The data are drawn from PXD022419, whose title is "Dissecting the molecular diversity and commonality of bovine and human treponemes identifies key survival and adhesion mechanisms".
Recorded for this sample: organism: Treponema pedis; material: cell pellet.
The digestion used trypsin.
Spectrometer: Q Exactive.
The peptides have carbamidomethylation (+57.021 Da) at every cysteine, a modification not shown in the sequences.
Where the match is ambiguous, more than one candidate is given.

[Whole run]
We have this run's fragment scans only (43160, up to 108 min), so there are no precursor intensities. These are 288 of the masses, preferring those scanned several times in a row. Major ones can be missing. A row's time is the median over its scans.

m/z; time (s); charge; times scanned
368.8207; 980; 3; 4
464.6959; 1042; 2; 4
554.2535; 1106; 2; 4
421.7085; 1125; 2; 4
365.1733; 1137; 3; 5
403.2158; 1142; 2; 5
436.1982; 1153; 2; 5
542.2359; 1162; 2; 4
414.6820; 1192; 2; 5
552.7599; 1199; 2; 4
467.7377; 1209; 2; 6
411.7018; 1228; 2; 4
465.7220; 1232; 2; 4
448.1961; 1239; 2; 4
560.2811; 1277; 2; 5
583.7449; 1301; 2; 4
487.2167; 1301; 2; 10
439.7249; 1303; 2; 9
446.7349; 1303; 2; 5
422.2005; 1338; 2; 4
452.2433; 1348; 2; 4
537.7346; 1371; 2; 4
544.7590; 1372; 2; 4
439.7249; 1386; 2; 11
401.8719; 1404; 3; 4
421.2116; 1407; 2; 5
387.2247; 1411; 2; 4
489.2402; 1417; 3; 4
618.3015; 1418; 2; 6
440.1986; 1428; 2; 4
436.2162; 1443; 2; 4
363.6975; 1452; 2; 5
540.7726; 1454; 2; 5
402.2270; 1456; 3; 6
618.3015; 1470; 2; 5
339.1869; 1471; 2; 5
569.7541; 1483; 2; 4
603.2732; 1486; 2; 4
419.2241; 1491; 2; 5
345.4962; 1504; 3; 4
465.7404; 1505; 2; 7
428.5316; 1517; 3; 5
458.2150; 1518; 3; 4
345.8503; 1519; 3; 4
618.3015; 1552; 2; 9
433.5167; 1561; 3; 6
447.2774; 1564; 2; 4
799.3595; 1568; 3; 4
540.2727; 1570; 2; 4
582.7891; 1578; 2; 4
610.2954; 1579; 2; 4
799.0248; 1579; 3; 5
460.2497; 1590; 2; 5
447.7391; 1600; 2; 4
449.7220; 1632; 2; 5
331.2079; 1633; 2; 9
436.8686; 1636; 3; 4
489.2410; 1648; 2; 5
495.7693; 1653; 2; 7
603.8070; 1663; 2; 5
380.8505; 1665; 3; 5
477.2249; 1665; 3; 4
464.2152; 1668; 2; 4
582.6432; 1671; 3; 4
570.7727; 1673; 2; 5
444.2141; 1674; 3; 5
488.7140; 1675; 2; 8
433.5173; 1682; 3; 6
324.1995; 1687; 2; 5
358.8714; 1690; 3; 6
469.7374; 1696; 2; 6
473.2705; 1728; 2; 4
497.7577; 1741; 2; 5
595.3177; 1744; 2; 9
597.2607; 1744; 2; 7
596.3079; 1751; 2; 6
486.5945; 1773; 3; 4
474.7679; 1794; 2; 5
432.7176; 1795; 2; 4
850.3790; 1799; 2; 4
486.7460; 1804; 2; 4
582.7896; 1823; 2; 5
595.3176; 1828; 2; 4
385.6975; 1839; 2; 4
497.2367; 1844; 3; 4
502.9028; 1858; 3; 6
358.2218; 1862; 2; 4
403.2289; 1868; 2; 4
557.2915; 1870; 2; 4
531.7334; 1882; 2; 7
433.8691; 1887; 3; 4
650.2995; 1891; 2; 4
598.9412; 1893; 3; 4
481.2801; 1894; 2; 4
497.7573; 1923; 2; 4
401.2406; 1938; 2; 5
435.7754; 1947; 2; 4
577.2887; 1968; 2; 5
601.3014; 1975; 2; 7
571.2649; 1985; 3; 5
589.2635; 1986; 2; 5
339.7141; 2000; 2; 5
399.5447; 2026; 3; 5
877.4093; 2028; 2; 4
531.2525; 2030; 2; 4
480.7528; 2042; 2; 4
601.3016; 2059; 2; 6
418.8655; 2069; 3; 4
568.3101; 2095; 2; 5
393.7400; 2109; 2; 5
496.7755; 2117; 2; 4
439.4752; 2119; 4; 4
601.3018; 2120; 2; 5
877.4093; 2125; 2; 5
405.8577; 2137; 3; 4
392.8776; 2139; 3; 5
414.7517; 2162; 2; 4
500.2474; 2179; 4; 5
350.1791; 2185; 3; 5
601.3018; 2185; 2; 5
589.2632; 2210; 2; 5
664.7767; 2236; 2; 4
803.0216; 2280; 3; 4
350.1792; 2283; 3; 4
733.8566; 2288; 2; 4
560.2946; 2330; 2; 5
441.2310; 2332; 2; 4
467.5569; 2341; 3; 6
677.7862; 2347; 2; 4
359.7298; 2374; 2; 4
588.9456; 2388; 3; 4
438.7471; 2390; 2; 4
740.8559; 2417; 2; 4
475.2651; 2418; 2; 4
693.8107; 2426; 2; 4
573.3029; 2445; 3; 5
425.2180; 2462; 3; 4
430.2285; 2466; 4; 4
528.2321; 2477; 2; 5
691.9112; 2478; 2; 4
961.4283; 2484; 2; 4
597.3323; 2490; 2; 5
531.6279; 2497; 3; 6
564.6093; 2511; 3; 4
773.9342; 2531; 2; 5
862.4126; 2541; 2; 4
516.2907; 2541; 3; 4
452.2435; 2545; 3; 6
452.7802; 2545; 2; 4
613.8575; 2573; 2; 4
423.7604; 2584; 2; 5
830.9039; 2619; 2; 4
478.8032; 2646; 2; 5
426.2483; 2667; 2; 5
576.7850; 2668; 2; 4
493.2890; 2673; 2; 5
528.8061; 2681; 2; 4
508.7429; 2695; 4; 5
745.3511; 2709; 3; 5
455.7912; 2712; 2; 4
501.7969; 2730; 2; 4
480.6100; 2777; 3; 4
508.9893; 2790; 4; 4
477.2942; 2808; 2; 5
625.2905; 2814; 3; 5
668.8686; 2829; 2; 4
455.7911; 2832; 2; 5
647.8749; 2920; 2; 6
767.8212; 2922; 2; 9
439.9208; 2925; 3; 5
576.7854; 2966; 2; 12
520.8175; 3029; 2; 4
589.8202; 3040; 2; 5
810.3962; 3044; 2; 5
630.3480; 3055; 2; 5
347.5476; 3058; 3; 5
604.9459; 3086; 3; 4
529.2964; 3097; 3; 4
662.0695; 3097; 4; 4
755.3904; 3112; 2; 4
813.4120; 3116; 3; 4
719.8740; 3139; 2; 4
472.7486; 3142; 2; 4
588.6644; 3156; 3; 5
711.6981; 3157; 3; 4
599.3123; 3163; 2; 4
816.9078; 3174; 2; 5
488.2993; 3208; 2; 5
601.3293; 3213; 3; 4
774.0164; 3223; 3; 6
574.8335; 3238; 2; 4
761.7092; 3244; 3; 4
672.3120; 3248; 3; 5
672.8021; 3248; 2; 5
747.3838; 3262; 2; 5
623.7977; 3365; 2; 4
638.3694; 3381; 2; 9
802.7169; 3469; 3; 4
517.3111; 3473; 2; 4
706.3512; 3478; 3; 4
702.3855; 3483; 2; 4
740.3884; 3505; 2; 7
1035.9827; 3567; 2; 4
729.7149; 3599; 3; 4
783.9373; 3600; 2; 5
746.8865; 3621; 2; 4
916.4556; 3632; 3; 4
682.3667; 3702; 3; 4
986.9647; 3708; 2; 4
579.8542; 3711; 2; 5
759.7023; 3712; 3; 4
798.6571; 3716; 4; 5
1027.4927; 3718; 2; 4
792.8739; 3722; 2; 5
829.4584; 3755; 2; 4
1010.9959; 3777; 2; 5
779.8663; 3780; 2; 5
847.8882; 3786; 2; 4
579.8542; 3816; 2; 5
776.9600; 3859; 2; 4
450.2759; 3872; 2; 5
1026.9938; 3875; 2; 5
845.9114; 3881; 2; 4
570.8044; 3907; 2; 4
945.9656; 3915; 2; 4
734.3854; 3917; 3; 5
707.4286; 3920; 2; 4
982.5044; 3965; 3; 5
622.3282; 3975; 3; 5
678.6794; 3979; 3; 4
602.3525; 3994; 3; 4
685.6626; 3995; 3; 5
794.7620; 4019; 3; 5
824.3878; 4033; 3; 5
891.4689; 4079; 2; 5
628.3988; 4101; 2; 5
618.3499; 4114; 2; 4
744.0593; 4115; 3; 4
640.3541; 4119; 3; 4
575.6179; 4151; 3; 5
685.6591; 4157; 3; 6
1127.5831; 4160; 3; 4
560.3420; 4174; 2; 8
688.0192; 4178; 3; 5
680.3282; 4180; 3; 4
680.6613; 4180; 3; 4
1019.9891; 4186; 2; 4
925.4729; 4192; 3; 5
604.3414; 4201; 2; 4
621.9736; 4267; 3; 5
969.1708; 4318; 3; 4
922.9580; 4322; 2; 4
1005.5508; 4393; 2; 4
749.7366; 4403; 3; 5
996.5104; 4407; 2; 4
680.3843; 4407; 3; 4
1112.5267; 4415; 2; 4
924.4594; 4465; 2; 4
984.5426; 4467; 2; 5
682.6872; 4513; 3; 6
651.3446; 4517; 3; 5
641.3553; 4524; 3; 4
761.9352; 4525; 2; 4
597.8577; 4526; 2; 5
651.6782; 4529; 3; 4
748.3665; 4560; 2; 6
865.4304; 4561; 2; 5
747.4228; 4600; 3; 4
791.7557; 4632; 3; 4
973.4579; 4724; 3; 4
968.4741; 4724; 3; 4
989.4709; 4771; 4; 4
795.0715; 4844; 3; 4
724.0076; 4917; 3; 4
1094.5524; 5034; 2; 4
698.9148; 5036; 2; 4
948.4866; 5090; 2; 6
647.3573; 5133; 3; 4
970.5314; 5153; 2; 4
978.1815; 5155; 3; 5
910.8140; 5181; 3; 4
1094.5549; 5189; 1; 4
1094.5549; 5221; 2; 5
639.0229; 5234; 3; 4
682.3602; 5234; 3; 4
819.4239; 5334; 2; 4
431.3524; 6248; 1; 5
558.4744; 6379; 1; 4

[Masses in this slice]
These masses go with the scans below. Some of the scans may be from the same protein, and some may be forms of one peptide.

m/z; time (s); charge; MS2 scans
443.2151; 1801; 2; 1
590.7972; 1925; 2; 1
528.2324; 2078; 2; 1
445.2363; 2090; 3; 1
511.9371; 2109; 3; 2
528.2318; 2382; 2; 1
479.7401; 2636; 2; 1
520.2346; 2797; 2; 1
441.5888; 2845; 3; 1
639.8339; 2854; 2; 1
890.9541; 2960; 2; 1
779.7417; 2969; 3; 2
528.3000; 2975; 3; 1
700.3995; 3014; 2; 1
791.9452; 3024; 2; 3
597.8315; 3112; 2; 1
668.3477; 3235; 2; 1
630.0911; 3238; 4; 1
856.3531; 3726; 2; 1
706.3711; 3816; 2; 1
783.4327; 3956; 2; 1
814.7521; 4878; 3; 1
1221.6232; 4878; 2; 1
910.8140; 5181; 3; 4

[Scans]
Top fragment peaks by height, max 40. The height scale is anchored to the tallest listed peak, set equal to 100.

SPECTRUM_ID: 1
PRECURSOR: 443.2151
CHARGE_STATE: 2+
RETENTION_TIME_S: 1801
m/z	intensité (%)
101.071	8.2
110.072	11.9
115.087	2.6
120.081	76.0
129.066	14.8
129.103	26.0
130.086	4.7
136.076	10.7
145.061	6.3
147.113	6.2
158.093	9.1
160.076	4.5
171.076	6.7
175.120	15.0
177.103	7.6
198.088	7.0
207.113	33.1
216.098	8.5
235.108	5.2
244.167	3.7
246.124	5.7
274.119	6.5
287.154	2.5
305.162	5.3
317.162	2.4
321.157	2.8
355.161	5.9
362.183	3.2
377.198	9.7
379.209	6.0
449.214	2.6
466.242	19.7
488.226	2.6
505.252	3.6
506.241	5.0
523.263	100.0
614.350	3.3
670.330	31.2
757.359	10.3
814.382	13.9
Top hit: AGSFGSGFR (firm, 99%)
Peak annotations: 101.071 -> a2; 120.081 -> imm F; 129.066 -> b2; 145.061 -> int. GS; 158.093 -> y1-NH3; 175.120 -> y1; 198.088 -> b3-H2O; 207.113 -> int. SF-CO; 216.098 -> b3; 235.108 -> int. SF; 305.162 -> y2-NH3; 362.183 -> y3-NH3; 379.209 -> y3; 449.214 -> y4-NH3; 466.242 -> y4; 505.252 -> y5-H2O; 506.241 -> y5-NH3; 523.263 -> y5; 670.330 -> y6; 757.359 -> y7; 814.382 -> y8

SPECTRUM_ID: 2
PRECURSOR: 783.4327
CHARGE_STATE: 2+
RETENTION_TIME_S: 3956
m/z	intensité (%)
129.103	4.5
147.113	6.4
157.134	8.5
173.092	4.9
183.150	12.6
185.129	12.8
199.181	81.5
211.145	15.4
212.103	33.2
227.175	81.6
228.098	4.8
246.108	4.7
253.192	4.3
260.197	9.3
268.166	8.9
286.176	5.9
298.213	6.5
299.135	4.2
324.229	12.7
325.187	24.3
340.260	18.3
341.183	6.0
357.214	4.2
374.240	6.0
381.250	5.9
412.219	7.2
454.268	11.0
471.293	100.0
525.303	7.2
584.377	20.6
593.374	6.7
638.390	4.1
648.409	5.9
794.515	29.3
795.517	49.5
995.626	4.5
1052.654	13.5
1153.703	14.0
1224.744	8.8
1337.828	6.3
Top hit: [-17.0265]-QIAINAGLDGAVIAEK (tentative, 60%); alternatively something unlisted (tentative, 40%)
Peak annotations: 129.103 -> y1-H2O; 147.113 -> y1; 268.166 -> a3
Looks chimeric with: LILATGSLPILPNIK, charge 2, m/z 782.00; its peaks: 227.175 -> b2; 260.197 -> y2; 340.260 -> b3; 374.240 -> y3; 471.293 -> y4; 584.377 -> y5; 794.515 -> y7

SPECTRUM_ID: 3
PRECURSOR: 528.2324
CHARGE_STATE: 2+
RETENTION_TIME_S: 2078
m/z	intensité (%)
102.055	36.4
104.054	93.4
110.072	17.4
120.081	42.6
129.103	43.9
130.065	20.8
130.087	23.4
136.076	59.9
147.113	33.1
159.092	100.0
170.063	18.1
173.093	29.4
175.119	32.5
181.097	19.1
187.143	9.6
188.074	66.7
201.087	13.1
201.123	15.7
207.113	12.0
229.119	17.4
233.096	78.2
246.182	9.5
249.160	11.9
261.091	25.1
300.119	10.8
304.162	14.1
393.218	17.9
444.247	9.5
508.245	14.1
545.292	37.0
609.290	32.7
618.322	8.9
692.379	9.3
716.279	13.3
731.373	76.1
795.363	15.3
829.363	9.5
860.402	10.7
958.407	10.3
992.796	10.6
Top hit: MEWTDM[+15.9949]VK (firm, 99%)
Peak annotations: 102.055 -> imm E; 104.054 -> imm M; 129.103 -> y1-H2O; 130.087 -> y1-NH3; 147.113 -> y1; 159.092 -> imm W; 233.096 -> a2; 246.182 -> y2; 261.091 -> b2; 393.218 -> y3; 444.247 -> y4-CH4SO; 508.245 -> y4; 545.292 -> y5-CH4SO; 609.290 -> y5; 731.373 -> y6-CH4SO; 795.363 -> y6

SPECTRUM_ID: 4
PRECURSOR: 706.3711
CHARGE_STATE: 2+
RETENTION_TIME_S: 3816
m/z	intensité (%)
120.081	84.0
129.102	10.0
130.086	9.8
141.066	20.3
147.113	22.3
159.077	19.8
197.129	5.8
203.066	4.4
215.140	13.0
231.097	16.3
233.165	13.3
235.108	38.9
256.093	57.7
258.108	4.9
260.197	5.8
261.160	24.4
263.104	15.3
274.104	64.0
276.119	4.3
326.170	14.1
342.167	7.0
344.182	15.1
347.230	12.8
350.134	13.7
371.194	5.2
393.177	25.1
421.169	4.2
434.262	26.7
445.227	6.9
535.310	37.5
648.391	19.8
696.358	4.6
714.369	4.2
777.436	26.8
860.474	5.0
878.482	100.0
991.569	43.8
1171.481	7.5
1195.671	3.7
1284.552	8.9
Top hit: ASDFLTEITSSIK (firm, 99%)
Peak annotations: 120.081 -> imm F; 129.102 -> y1-H2O; 130.086 -> y1-NH3; 141.066 -> b2-H2O; 147.113 -> y1; 159.077 -> b2; 197.129 -> int. LT-H2O; 203.066 -> int. SD; 215.140 -> int. LT; 231.097 -> int. TE; 233.165 -> int. FL-CO; 235.108 -> int. DF-CO; 256.093 -> b3-H2O; 258.108 -> int. TSS-H2O; 260.197 -> y2; 261.160 -> int. FL; 263.104 -> int. DF; 274.104 -> b3; 276.119 -> int. TSS; 326.170 -> int. LTE-H2O; 344.182 -> int. LTE; 347.230 -> y3; 350.134 -> int. SDF; 393.177 -> a4; 421.169 -> b4; 434.262 -> y4; 445.227 -> int. TEIT; 535.310 -> y5; 648.391 -> y6; 777.436 -> y7; 860.474 -> y8-H2O; 878.482 -> y8; 991.569 -> y9

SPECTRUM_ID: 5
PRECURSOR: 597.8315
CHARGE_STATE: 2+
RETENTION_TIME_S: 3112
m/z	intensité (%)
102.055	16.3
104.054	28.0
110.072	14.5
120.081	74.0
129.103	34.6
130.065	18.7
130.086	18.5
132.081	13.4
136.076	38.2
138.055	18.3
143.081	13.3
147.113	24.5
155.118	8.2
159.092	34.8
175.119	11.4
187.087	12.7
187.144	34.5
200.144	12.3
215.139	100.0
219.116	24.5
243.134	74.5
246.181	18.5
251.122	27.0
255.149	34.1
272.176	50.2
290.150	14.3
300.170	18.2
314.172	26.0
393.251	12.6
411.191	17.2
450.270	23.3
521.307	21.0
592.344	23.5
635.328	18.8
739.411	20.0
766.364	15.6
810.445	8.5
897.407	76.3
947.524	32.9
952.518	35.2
Top hit: IEAAAFAAGFVK (firm, 99%)
Peak annotations: 102.055 -> imm E; 120.081 -> imm F; 129.103 -> y1-H2O; 130.086 -> y1-NH3; 143.081 -> int. AA; 147.113 -> y1; 215.139 -> a2; 243.134 -> b2; 246.181 -> y2; 290.150 -> int. AAF; 314.172 -> b3; 393.251 -> y3; 450.270 -> y4; 521.307 -> y5; 592.344 -> y6; 739.411 -> y7; 810.445 -> y8; 952.518 -> y10

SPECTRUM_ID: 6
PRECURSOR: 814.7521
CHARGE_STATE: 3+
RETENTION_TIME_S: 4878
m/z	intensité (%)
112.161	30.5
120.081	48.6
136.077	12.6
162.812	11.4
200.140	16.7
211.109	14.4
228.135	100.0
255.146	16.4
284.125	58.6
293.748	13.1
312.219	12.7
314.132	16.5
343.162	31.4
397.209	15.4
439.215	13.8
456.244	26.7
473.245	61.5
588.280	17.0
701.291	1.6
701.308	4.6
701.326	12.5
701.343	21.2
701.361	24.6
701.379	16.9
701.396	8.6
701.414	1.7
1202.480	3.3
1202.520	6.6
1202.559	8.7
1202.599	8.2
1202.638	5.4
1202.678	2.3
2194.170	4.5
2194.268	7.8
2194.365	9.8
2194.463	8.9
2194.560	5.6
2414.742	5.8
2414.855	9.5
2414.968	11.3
Top hit: NLDILQPGEIFGEMAILDNSPR (good, 90%)
Peak annotations: 120.081 -> imm F; 200.140 -> a2; 211.109 -> b2-NH3; 228.135 -> b2; 255.146 -> y2-NH3; 284.125 -> int. PGE; 343.162 -> b3; 397.209 -> int. PGEI; 439.215 -> b4-NH3; 456.244 -> b4; 473.245 -> y4; 588.280 -> y5; 701.361 -> y6; 1202.599 -> y11

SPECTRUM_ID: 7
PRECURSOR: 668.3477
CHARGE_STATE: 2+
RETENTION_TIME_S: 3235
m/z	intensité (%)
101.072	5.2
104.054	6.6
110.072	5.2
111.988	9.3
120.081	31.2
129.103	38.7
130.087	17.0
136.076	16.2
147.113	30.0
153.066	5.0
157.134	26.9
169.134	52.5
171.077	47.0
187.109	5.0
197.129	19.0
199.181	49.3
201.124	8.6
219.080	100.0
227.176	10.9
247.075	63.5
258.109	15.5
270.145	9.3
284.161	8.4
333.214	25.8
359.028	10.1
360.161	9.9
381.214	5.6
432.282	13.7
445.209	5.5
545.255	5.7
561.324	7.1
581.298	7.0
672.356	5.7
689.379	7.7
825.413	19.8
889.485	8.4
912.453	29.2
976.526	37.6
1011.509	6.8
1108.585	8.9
Top hit: DMLSSIQEVSVK (firm, 99%)
Peak annotations: 101.072 -> imm Q; 104.054 -> imm M; 129.103 -> y1-H2O; 130.087 -> y1-NH3; 147.113 -> y1; 187.109 -> int. VS; 201.124 -> int. LS; 219.080 -> a2; 247.075 -> b2; 258.109 -> int. QE; 333.214 -> y3; 360.161 -> b3; 432.282 -> y4; 561.324 -> y5; 672.356 -> y6-NH3; 689.379 -> y6; 976.526 -> y9

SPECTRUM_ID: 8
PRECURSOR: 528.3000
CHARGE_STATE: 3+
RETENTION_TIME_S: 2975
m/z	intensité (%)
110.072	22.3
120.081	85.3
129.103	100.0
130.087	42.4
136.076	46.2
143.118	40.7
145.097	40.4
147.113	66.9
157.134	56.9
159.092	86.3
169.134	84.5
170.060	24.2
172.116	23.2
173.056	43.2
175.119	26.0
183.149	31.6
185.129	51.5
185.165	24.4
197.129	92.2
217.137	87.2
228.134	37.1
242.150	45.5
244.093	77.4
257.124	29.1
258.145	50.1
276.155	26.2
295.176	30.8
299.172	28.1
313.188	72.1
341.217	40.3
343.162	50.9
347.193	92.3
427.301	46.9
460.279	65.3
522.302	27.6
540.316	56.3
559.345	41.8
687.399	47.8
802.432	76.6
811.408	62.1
Top hit: QIAINAGLDGAVIAEK (firm, 99%)
Peak annotations: 129.103 -> y1-H2O; 130.087 -> y1-NH3; 147.113 -> y1; 228.134 -> int. GAV; 242.150 -> b2; 244.093 -> int. DGA; 258.145 -> y2-H2O; 276.155 -> y2; 295.176 -> b3-H2O; 299.172 -> int. AIN; 313.188 -> b3; 341.217 -> int. GAVI; 343.162 -> int. GLDG; 347.193 -> y3; 460.279 -> y4; 522.302 -> p-H2O 3+; 540.316 -> b5; 559.345 -> y5; 687.399 -> y7; 802.432 -> y8

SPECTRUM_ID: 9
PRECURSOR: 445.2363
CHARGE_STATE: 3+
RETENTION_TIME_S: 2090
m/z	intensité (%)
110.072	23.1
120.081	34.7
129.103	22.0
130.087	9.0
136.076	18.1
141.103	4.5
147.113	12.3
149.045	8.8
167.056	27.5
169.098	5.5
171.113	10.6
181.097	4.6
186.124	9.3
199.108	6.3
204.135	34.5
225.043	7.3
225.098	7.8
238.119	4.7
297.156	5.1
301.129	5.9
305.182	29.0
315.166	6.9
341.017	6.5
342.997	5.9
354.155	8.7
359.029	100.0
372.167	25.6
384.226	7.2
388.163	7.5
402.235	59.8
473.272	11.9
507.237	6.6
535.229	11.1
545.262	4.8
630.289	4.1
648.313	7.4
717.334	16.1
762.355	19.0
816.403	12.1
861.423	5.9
Top hit: FSHYLNVAPTGK (firm, 99%)
Peak annotations: 110.072 -> imm H; 120.081 -> imm F; 129.103 -> y1-H2O; 130.087 -> y1-NH3; 136.076 -> imm Y; 141.103 -> int. AP-CO; 147.113 -> y1; 169.098 -> int. AP; 171.113 -> int. VA; 181.097 -> int. PT-H2O; 186.124 -> y2-H2O; 199.108 -> int. PT; 204.135 -> y2; 225.098 -> int. SH; 301.129 -> int. HY; 305.182 -> y3; 354.155 -> b3-H2O; 372.167 -> b3; 384.226 -> y4-H2O; 388.163 -> int. SHY; 402.235 -> y4; 473.272 -> y5; 507.237 -> a4; 535.229 -> b4; 648.313 -> b5; 762.355 -> b6; 861.423 -> b7

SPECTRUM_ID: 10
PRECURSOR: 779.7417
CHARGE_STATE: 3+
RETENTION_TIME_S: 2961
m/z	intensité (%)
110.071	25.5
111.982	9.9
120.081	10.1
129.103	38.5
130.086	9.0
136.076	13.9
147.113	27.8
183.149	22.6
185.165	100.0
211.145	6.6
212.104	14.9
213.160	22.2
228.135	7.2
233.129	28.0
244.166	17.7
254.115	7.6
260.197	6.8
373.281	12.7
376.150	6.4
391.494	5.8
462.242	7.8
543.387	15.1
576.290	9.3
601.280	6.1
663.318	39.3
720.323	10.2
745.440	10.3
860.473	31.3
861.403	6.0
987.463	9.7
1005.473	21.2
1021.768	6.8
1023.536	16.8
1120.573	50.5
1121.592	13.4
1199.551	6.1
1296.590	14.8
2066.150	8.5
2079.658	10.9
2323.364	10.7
Top hit: LVPNLHNSPSSAPYDSDGLLLK (good, 90%)
Peak annotations: 110.071 -> imm H; 129.103 -> y1-H2O; 130.086 -> y1-NH3; 136.076 -> imm Y; 147.113 -> y1; 185.165 -> a2; 212.104 -> int. PN; 213.160 -> b2; 228.135 -> int. NL; 260.197 -> y2; 373.281 -> y3; 376.150 -> int. PYD; 462.242 -> int. PNLH; 543.387 -> y5; 576.290 -> int. PNLHN; 663.318 -> int. PNLHNS; 745.440 -> y7; 860.473 -> y8; 1023.536 -> y9

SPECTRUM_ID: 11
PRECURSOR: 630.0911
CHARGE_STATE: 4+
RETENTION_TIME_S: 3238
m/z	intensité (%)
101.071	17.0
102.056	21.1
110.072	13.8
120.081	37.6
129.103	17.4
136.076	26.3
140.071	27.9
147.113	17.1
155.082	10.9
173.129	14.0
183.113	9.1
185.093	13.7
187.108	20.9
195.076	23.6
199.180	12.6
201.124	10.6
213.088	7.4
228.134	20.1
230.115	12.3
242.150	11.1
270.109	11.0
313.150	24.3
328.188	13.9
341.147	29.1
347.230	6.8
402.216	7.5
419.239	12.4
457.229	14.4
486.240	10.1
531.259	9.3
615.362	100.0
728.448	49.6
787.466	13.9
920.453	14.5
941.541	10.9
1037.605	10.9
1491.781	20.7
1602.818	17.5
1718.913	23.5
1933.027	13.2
Top hit: ETGAILDVVQTSHEHLGTLLQQK (good, 90%)
Peak annotations: 101.071 -> imm Q; 102.056 -> a1; 110.072 -> imm H; 129.103 -> y1-H2O; 147.113 -> y1; 213.088 -> b2-H2O; 230.115 -> int. TGA; 242.150 -> int. GAI; 270.109 -> b3-H2O; 328.188 -> int. LDV; 341.147 -> b4-H2O; 787.466 -> y7; 1037.605 -> y9; 1491.781 -> y13; 1602.818 -> y14-NH3; 1718.913 -> y15; 1933.027 -> y17
Looks chimeric with: LGM[+15.9949]NVIPVPFR, charge 2, m/z 629.85; its peaks: 419.239 -> y3; 531.259 -> b5; 615.362 -> y5; 728.448 -> y6

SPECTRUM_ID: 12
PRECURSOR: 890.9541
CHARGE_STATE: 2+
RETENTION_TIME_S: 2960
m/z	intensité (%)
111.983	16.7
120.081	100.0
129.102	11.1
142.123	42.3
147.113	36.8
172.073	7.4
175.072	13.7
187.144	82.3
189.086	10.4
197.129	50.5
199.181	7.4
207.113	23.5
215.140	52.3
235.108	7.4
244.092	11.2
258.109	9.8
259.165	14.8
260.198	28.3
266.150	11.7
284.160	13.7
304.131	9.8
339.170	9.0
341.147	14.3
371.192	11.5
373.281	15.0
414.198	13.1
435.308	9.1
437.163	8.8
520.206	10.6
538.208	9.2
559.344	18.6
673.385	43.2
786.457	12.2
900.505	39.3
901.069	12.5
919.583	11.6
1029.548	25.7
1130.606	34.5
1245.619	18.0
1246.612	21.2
Top hit: ITSSFDTENLNGELIK (firm, 99%)
Peak annotations: 120.081 -> imm F; 129.102 -> y1-H2O; 147.113 -> y1; 172.073 -> int. NG; 175.072 -> int. SS; 187.144 -> a2; 189.086 -> int. TS; 197.129 -> b2-H2O; 207.113 -> int. SF-CO; 215.140 -> b2; 235.108 -> int. SF; 244.092 -> int. EN; 260.198 -> y2; 284.160 -> b3-H2O; 371.192 -> b4-H2O; 373.281 -> y3; 414.198 -> int. LNGE; 437.163 -> int. SSFD; 559.344 -> y5; 673.385 -> y6; 786.457 -> y7; 900.505 -> y8; 1029.548 -> y9; 1130.606 -> y10; 1245.619 -> y11; 1246.612 -> y11 isotope

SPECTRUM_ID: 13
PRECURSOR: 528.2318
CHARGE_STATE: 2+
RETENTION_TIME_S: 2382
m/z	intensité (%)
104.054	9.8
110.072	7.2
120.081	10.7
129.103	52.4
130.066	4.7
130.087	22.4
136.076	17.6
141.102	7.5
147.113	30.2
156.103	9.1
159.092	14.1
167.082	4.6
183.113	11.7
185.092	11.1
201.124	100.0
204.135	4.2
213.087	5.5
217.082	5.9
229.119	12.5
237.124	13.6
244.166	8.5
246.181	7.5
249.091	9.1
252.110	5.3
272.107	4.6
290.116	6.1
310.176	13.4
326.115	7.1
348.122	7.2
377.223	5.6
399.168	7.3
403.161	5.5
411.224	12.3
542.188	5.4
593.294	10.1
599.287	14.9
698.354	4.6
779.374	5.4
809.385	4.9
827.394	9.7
Top hit: M[+15.9949]EWTDMVK (firm, 99%)
Peak annotations: 104.054 -> imm M; 129.103 -> y1-H2O; 130.087 -> y1-NH3; 147.113 -> y1; 159.092 -> imm W; 213.087 -> b2-CH4SO; 246.181 -> y2; 249.091 -> a2; 348.122 -> int. TDM; 377.223 -> y3; 399.168 -> b3-CH4SO; 403.161 -> int. WTD; 593.294 -> y5; 779.374 -> y6
Looks chimeric with: DIEVGMTYK, charge 2, m/z 528.26; its peaks: 229.119 -> b2; 310.176 -> y2; 411.224 -> y3; 599.287 -> y5; 698.354 -> y6; 827.394 -> y7

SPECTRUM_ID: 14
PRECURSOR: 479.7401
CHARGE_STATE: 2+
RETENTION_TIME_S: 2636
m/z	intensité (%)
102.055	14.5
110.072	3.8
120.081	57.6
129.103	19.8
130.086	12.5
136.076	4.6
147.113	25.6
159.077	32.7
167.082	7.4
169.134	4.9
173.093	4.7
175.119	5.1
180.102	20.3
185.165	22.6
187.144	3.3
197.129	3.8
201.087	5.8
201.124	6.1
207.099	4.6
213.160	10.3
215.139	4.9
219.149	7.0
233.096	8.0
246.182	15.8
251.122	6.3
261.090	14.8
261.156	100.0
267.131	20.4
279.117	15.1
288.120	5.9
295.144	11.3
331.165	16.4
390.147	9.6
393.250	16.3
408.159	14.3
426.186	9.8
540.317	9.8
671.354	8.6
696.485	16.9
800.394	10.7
Top hit: SAEMFFVK (firm, 99%)
Peak annotations: 102.055 -> imm E; 120.081 -> imm F; 129.103 -> y1-H2O; 130.086 -> y1-NH3; 147.113 -> y1; 159.077 -> b2; 246.182 -> y2; 288.120 -> b3; 390.147 -> int. EMF-H2O; 393.250 -> y3; 408.159 -> int. EMF; 426.186 -> int. MFF; 540.317 -> y4; 671.354 -> y5; 800.394 -> y6

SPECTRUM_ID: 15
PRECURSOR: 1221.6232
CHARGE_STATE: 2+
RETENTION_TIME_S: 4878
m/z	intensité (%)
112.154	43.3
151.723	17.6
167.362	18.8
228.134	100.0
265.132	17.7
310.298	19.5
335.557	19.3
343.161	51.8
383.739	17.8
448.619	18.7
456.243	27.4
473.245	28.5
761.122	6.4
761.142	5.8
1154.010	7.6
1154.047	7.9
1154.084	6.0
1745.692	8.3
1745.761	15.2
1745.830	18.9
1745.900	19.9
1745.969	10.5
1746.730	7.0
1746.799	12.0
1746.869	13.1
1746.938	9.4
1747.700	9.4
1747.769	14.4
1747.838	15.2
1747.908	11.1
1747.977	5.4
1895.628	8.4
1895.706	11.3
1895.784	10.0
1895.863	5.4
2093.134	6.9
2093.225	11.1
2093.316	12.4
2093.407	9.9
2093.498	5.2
The same neutral mass as scan 6, in a different charge state and at about the same time. The peaks in common include scan 6's b2, b3, b4 and y4.
Top hit: NLDILQPGEIFGEMAILDNSPR (tentative, 60%); alternatively something unlisted (tentative, 40%)
Peak annotations: 228.134 -> b2; 343.161 -> b3; 456.243 -> b4; 473.245 -> y4; 1745.830 -> y16

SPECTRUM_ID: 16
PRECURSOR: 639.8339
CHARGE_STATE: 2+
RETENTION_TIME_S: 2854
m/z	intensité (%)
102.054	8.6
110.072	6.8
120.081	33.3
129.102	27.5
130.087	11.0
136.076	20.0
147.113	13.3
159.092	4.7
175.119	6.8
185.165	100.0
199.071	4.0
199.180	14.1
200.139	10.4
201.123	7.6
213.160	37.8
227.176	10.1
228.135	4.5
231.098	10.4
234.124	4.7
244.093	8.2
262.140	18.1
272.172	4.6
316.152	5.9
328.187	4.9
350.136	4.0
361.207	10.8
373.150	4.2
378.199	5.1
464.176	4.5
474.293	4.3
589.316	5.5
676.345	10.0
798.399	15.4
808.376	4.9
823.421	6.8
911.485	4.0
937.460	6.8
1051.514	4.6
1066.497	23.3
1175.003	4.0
Top hit: IVENFSDLVDK (firm, 99%)
Peak annotations: 102.054 -> imm E; 120.081 -> imm F; 129.102 -> y1-H2O; 130.087 -> y1-NH3; 147.113 -> y1; 185.165 -> a2; 213.160 -> b2; 244.093 -> int. EN; 262.140 -> y2; 316.152 -> int. SDL; 328.187 -> int. DLV; 350.136 -> int. FSD; 361.207 -> y3; 464.176 -> int. NFSD; 474.293 -> y4; 589.316 -> y5; 676.345 -> y6; 823.421 -> y7; 937.460 -> y8; 1066.497 -> y9

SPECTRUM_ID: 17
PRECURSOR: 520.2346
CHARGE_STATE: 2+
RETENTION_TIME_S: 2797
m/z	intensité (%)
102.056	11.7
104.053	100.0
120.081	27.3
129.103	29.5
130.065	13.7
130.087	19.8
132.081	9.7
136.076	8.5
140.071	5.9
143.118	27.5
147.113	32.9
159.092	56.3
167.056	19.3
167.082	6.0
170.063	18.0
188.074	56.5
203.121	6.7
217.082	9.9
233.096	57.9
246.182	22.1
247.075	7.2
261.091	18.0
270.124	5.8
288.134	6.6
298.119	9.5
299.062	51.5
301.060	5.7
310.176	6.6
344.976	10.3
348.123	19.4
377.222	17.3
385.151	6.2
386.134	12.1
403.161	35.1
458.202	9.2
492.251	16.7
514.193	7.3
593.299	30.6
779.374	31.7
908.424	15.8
Compared with scan 13, this peptide measures about 15.99 Da lighter. The peaks in common include scan 13's y1, y2, y3, y5 and y6.
Top hit: MEWTDMVK (firm, 99%)
Peak annotations: 102.056 -> imm E; 104.053 -> imm M; 129.103 -> y1-H2O; 130.087 -> y1-NH3; 147.113 -> y1; 159.092 -> imm W; 217.082 -> int. TD; 233.096 -> a2; 246.182 -> y2; 247.075 -> int. DM; 261.091 -> b2; 270.124 -> int. WT-H2O; 288.134 -> int. WT; 348.123 -> int. TDM; 377.222 -> y3; 385.151 -> int. WTD-H2O; 403.161 -> int. WTD; 492.251 -> y4; 593.299 -> y5; 779.374 -> y6; 908.424 -> y7

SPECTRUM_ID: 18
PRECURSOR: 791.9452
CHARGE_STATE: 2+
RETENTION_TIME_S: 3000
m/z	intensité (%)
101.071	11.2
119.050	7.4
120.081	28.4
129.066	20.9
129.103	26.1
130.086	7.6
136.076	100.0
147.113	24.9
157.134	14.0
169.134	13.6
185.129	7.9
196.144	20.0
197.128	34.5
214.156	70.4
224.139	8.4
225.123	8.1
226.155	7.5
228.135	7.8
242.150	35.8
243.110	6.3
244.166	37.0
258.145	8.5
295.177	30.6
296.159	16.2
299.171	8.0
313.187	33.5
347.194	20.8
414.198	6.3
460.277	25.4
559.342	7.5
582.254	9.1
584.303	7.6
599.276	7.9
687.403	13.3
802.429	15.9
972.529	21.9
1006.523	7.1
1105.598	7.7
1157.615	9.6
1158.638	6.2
The same neutral mass as scan 8, at another charge and at about the same time. Shared peaks include that scan's b2, b3, y1, y3, y4, y5, y7 and y8.
Top hit: QIAINAGLDGAVIAEK (firm, 99%)
Peak annotations: 101.071 -> a1; 129.066 -> int. AG; 129.103 -> y1-H2O; 130.086 -> y1-NH3; 147.113 -> y1; 157.134 -> int. IA-CO; 185.129 -> int. IA; 214.156 -> a2; 224.139 -> b2-H2O; 225.123 -> b2-NH3; 228.135 -> int. IN; 242.150 -> b2; 243.110 -> int. NAG; 258.145 -> y2-H2O; 295.177 -> b3-H2O; 296.159 -> b3-NH3; 299.171 -> int. AIN; 313.187 -> b3; 347.194 -> y3; 460.277 -> y4; 559.342 -> y5; 687.403 -> y7; 802.429 -> y8; 972.529 -> y10; 1006.523 -> b11-H2O; 1105.598 -> b12-H2O; 1157.615 -> y12

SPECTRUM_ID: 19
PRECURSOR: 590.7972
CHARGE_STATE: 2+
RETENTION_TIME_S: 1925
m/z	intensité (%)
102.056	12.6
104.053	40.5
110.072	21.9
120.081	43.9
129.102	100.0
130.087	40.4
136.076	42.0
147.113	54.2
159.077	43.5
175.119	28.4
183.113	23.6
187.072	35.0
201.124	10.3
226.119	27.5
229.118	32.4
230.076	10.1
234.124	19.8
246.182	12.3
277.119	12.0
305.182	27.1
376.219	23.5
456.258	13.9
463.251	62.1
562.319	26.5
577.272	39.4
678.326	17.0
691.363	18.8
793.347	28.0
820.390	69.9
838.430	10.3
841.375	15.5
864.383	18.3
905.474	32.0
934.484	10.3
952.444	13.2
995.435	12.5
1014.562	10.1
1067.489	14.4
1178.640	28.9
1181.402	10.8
Top hit: IDNFEVSAGTK (firm, 99%)
Peak annotations: 102.056 -> imm E; 120.081 -> imm F; 129.102 -> y1-H2O; 130.087 -> y1-NH3; 147.113 -> y1; 201.124 -> a2; 229.118 -> b2; 305.182 -> y3; 376.219 -> y4; 463.251 -> y5; 562.319 -> y6; 691.363 -> y7; 838.430 -> y8

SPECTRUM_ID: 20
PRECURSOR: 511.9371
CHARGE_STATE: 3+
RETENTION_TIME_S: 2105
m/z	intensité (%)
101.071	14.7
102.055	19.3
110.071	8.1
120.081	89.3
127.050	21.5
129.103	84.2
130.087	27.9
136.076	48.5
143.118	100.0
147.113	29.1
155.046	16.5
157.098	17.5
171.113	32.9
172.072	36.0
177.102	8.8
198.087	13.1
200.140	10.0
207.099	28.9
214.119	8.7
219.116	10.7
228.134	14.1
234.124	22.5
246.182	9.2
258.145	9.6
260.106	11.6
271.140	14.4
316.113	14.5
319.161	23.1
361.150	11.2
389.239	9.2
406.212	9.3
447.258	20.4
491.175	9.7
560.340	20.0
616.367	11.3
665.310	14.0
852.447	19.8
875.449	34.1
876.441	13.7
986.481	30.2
Top hit: LGVNFQGEEIKGDK (good, 90%)
Peak annotations: 101.071 -> imm Q; 102.055 -> imm E; 120.081 -> imm F; 129.103 -> y1-H2O; 130.087 -> y1-NH3; 143.118 -> a2; 147.113 -> y1; 157.098 -> int. GV; 171.113 -> b2; 214.119 -> int. VN; 271.140 -> int. GVN; 316.113 -> int. GEE; 319.161 -> y3; 447.258 -> y4; 560.340 -> y5; 875.449 -> y8; 986.481 -> y9-NH3

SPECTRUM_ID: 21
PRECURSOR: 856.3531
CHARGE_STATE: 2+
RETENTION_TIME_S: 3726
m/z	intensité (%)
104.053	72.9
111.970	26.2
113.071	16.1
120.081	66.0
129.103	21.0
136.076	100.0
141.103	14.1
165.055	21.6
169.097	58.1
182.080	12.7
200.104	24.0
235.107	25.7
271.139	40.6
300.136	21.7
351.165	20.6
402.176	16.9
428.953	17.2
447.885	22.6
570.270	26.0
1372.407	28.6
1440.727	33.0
Top hit: QAAPAMPSPDMGGMGMY (good, 90%)
Peak annotations: 104.053 -> imm M; 136.076 -> imm Y; 141.103 -> int. AP-CO; 169.097 -> int. AP; 182.080 -> y1; 200.104 -> b2; 271.139 -> b3; 300.136 -> int. PAM; 351.165 -> b4-NH3; 570.270 -> b6

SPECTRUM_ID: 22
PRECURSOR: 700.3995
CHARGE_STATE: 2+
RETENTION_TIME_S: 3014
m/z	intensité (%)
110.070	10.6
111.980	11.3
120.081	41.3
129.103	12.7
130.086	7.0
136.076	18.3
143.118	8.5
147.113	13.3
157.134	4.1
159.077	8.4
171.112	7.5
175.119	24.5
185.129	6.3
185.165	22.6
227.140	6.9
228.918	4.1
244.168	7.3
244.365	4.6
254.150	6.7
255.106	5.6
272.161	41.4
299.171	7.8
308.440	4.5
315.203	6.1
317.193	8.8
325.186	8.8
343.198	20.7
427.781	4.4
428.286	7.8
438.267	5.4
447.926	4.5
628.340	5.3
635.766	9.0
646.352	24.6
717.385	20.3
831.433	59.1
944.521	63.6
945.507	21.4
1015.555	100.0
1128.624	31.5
Top hit: TGILAINASIEAAR (firm, 99%)
Peak annotations: 143.118 -> int. GI-CO; 157.134 -> int. LA-CO; 159.077 -> b2; 171.112 -> int. GI; 175.119 -> y1; 185.129 -> int. LA; 244.168 -> a3; 254.150 -> b3-H2O; 272.161 -> b3; 299.171 -> int. AIN; 317.193 -> y3; 438.267 -> b5-H2O; 628.340 -> y6-H2O; 646.352 -> y6; 717.385 -> y7; 831.433 -> y8; 944.521 -> y9; 1015.555 -> y10

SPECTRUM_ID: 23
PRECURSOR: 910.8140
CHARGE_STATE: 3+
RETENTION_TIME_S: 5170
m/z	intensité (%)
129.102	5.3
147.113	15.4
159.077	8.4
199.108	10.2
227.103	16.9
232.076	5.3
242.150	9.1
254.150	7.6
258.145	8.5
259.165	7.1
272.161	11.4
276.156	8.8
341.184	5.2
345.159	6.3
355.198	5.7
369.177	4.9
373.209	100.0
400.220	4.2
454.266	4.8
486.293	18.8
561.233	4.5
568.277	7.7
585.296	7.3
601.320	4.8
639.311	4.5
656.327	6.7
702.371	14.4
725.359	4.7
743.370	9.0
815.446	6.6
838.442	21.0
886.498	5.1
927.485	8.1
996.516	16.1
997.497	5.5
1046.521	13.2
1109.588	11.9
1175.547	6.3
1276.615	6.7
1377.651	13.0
Top hit: SALQNAASIASLLLTTECAITDIPEK (firm, 99%)
Peak annotations: 129.102 -> y1-H2O; 147.113 -> y1; 159.077 -> b2; 199.108 -> int. PE-CO; 227.103 -> int. PE; 232.076 -> int. CA; 242.150 -> int. LQ; 254.150 -> b3-H2O; 258.145 -> y2-H2O; 272.161 -> b3; 276.156 -> y2; 345.159 -> int. CAI; 355.198 -> y3-H2O; 373.209 -> y3; 400.220 -> b4; 486.293 -> y4; 568.277 -> b6-NH3; 585.296 -> b6; 601.320 -> y5; 639.311 -> b7-NH3; 702.371 -> y6; 725.359 -> b8-H2O; 743.370 -> b8; 815.446 -> y7; 838.442 -> b9-H2O; 886.498 -> y8; 927.485 -> b10; 996.516 -> b11-H2O; 997.497 -> b11-NH3; 1046.521 -> y9; 1109.588 -> b12-H2O; 1276.615 -> y11; 1377.651 -> y12

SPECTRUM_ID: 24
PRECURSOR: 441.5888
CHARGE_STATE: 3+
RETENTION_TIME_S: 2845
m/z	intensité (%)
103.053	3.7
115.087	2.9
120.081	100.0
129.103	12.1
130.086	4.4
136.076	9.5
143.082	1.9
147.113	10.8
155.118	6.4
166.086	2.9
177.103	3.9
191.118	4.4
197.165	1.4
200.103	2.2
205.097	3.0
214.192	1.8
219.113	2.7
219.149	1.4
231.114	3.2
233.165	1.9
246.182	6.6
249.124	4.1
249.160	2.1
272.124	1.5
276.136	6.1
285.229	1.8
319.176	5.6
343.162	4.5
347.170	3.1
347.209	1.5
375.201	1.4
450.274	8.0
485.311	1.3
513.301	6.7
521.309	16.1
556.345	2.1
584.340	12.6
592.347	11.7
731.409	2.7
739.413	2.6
Relative to scan 5, this peptide measures about 128.10 Da heavier. Recurring here: that scan's y1, y2, y4, y5, y6 and y7.
Top hit: KIEAAAFAAGFVK (firm, 99%)
Peak annotations: 115.087 -> int. AA-CO; 120.081 -> imm F; 129.103 -> y1-H2O; 130.086 -> y1-NH3; 143.082 -> int. AA; 147.113 -> y1; 177.103 -> int. GF-CO; 191.118 -> int. AF-CO; 200.103 -> int. AAG; 205.097 -> int. GF; 214.192 -> a2; 219.113 -> int. AF; 246.182 -> y2; 272.124 -> int. EAA; 276.136 -> int. AGF; 343.162 -> int. EAAA; 347.170 -> int. FAAG; 375.201 -> int. AGFV; 450.274 -> y4; 485.311 -> a5; 513.301 -> b5; 521.309 -> y5; 556.345 -> a6; 584.340 -> b6; 592.347 -> y6; 731.409 -> b7; 739.413 -> y7

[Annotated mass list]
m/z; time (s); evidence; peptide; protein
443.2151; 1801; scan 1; AGSFGSGFR; Methyl-accepting chemotaxis protein (S6A577)
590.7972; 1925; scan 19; IDNFEVSAGTK; Modulator of DNA gyrase (S5ZPD5)
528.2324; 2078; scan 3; MEWTDM[+15.9949]VK; groEL
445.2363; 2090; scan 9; FSHYLNVAPTGK; Modulator of DNA gyrase (S5ZPD5)
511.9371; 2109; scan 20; LGVNFQGEEIKGDK; Modulator of DNA gyrase (S5ZPD5)
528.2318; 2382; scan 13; M[+15.9949]EWTDMVK; groEL
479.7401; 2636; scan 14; SAEMFFVK; Modulator of DNA gyrase (S5ZPD5)
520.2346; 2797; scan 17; MEWTDMVK; groEL
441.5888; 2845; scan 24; KIEAAAFAAGFVK; Modulator of DNA gyrase (S5ZPD5)
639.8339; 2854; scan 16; IVENFSDLVDK; Methyl-accepting chemotaxis protein (S6A577)
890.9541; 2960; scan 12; ITSSFDTENLNGELIK; Modulator of DNA gyrase (S5ZPD5)
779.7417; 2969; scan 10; LVPNLHNSPSSAPYDSDGLLLK; Modulator of DNA gyrase (S5ZPD5)
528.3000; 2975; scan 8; QIAINAGLDGAVIAEK; groEL
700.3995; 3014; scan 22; TGILAINASIEAAR; Methyl-accepting chemotaxis protein (S6A577)
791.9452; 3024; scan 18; QIAINAGLDGAVIAEK; groEL
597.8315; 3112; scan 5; IEAAAFAAGFVK; Modulator of DNA gyrase (S5ZPD5)
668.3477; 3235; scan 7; DMLSSIQEVSVK; Methyl-accepting chemotaxis protein (S6A577)
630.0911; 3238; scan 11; ETGAILDVVQTSHEHLGTLLQQK; Methyl-accepting chemotaxis protein (S6A577)
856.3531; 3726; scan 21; QAAPAMPSPDMGGMGMY; groEL
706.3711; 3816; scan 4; ASDFLTEITSSIK; Methyl-accepting chemotaxis protein (S6A577)
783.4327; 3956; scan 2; [-17.0265]-QIAINAGLDGAVIAEK (uncertain); groEL, if the peptide is right
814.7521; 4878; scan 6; NLDILQPGEIFGEMAILDNSPR; Crp/Fnr family transcriptional regulator (A0A0B7H1V2)
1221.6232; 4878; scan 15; NLDILQPGEIFGEMAILDNSPR (uncertain); Crp/Fnr family transcriptional regulator (A0A0B7H1V2), if the peptide is right
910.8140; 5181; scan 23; SALQNAASIASLLLTTECAITDIPEK; groEL

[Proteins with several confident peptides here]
- Scans 1, 4, 7, 11, 16 and 22: 6 peptides of Methyl-accepting chemotaxis protein (TPE_2659, S6A577, Treponema pedis). These scans cover residues 8-18, 126-160, 229-241 and 263-285 of its 285 residues.
- Scans 3, 8, 13, 17, 18, 21 and 23: 4 peptides of Chaperonin GroEL (groEL, S5ZQ70, Treponema pedis). These scans cover residues 454-469, 483-490 and 502-544 of its 544 residues. Scan 2 may belong here too.
- Scans 5, 9, 10, 12, 14, 19, 20 and 24: 8 peptides of Modulator of DNA gyrase (TPE_2008, S5ZPD5, Treponema pedis). These scans cover residues 26-33, 82-94, 111-126, 261-274, 279-300 and 319-341 of its 431 residues.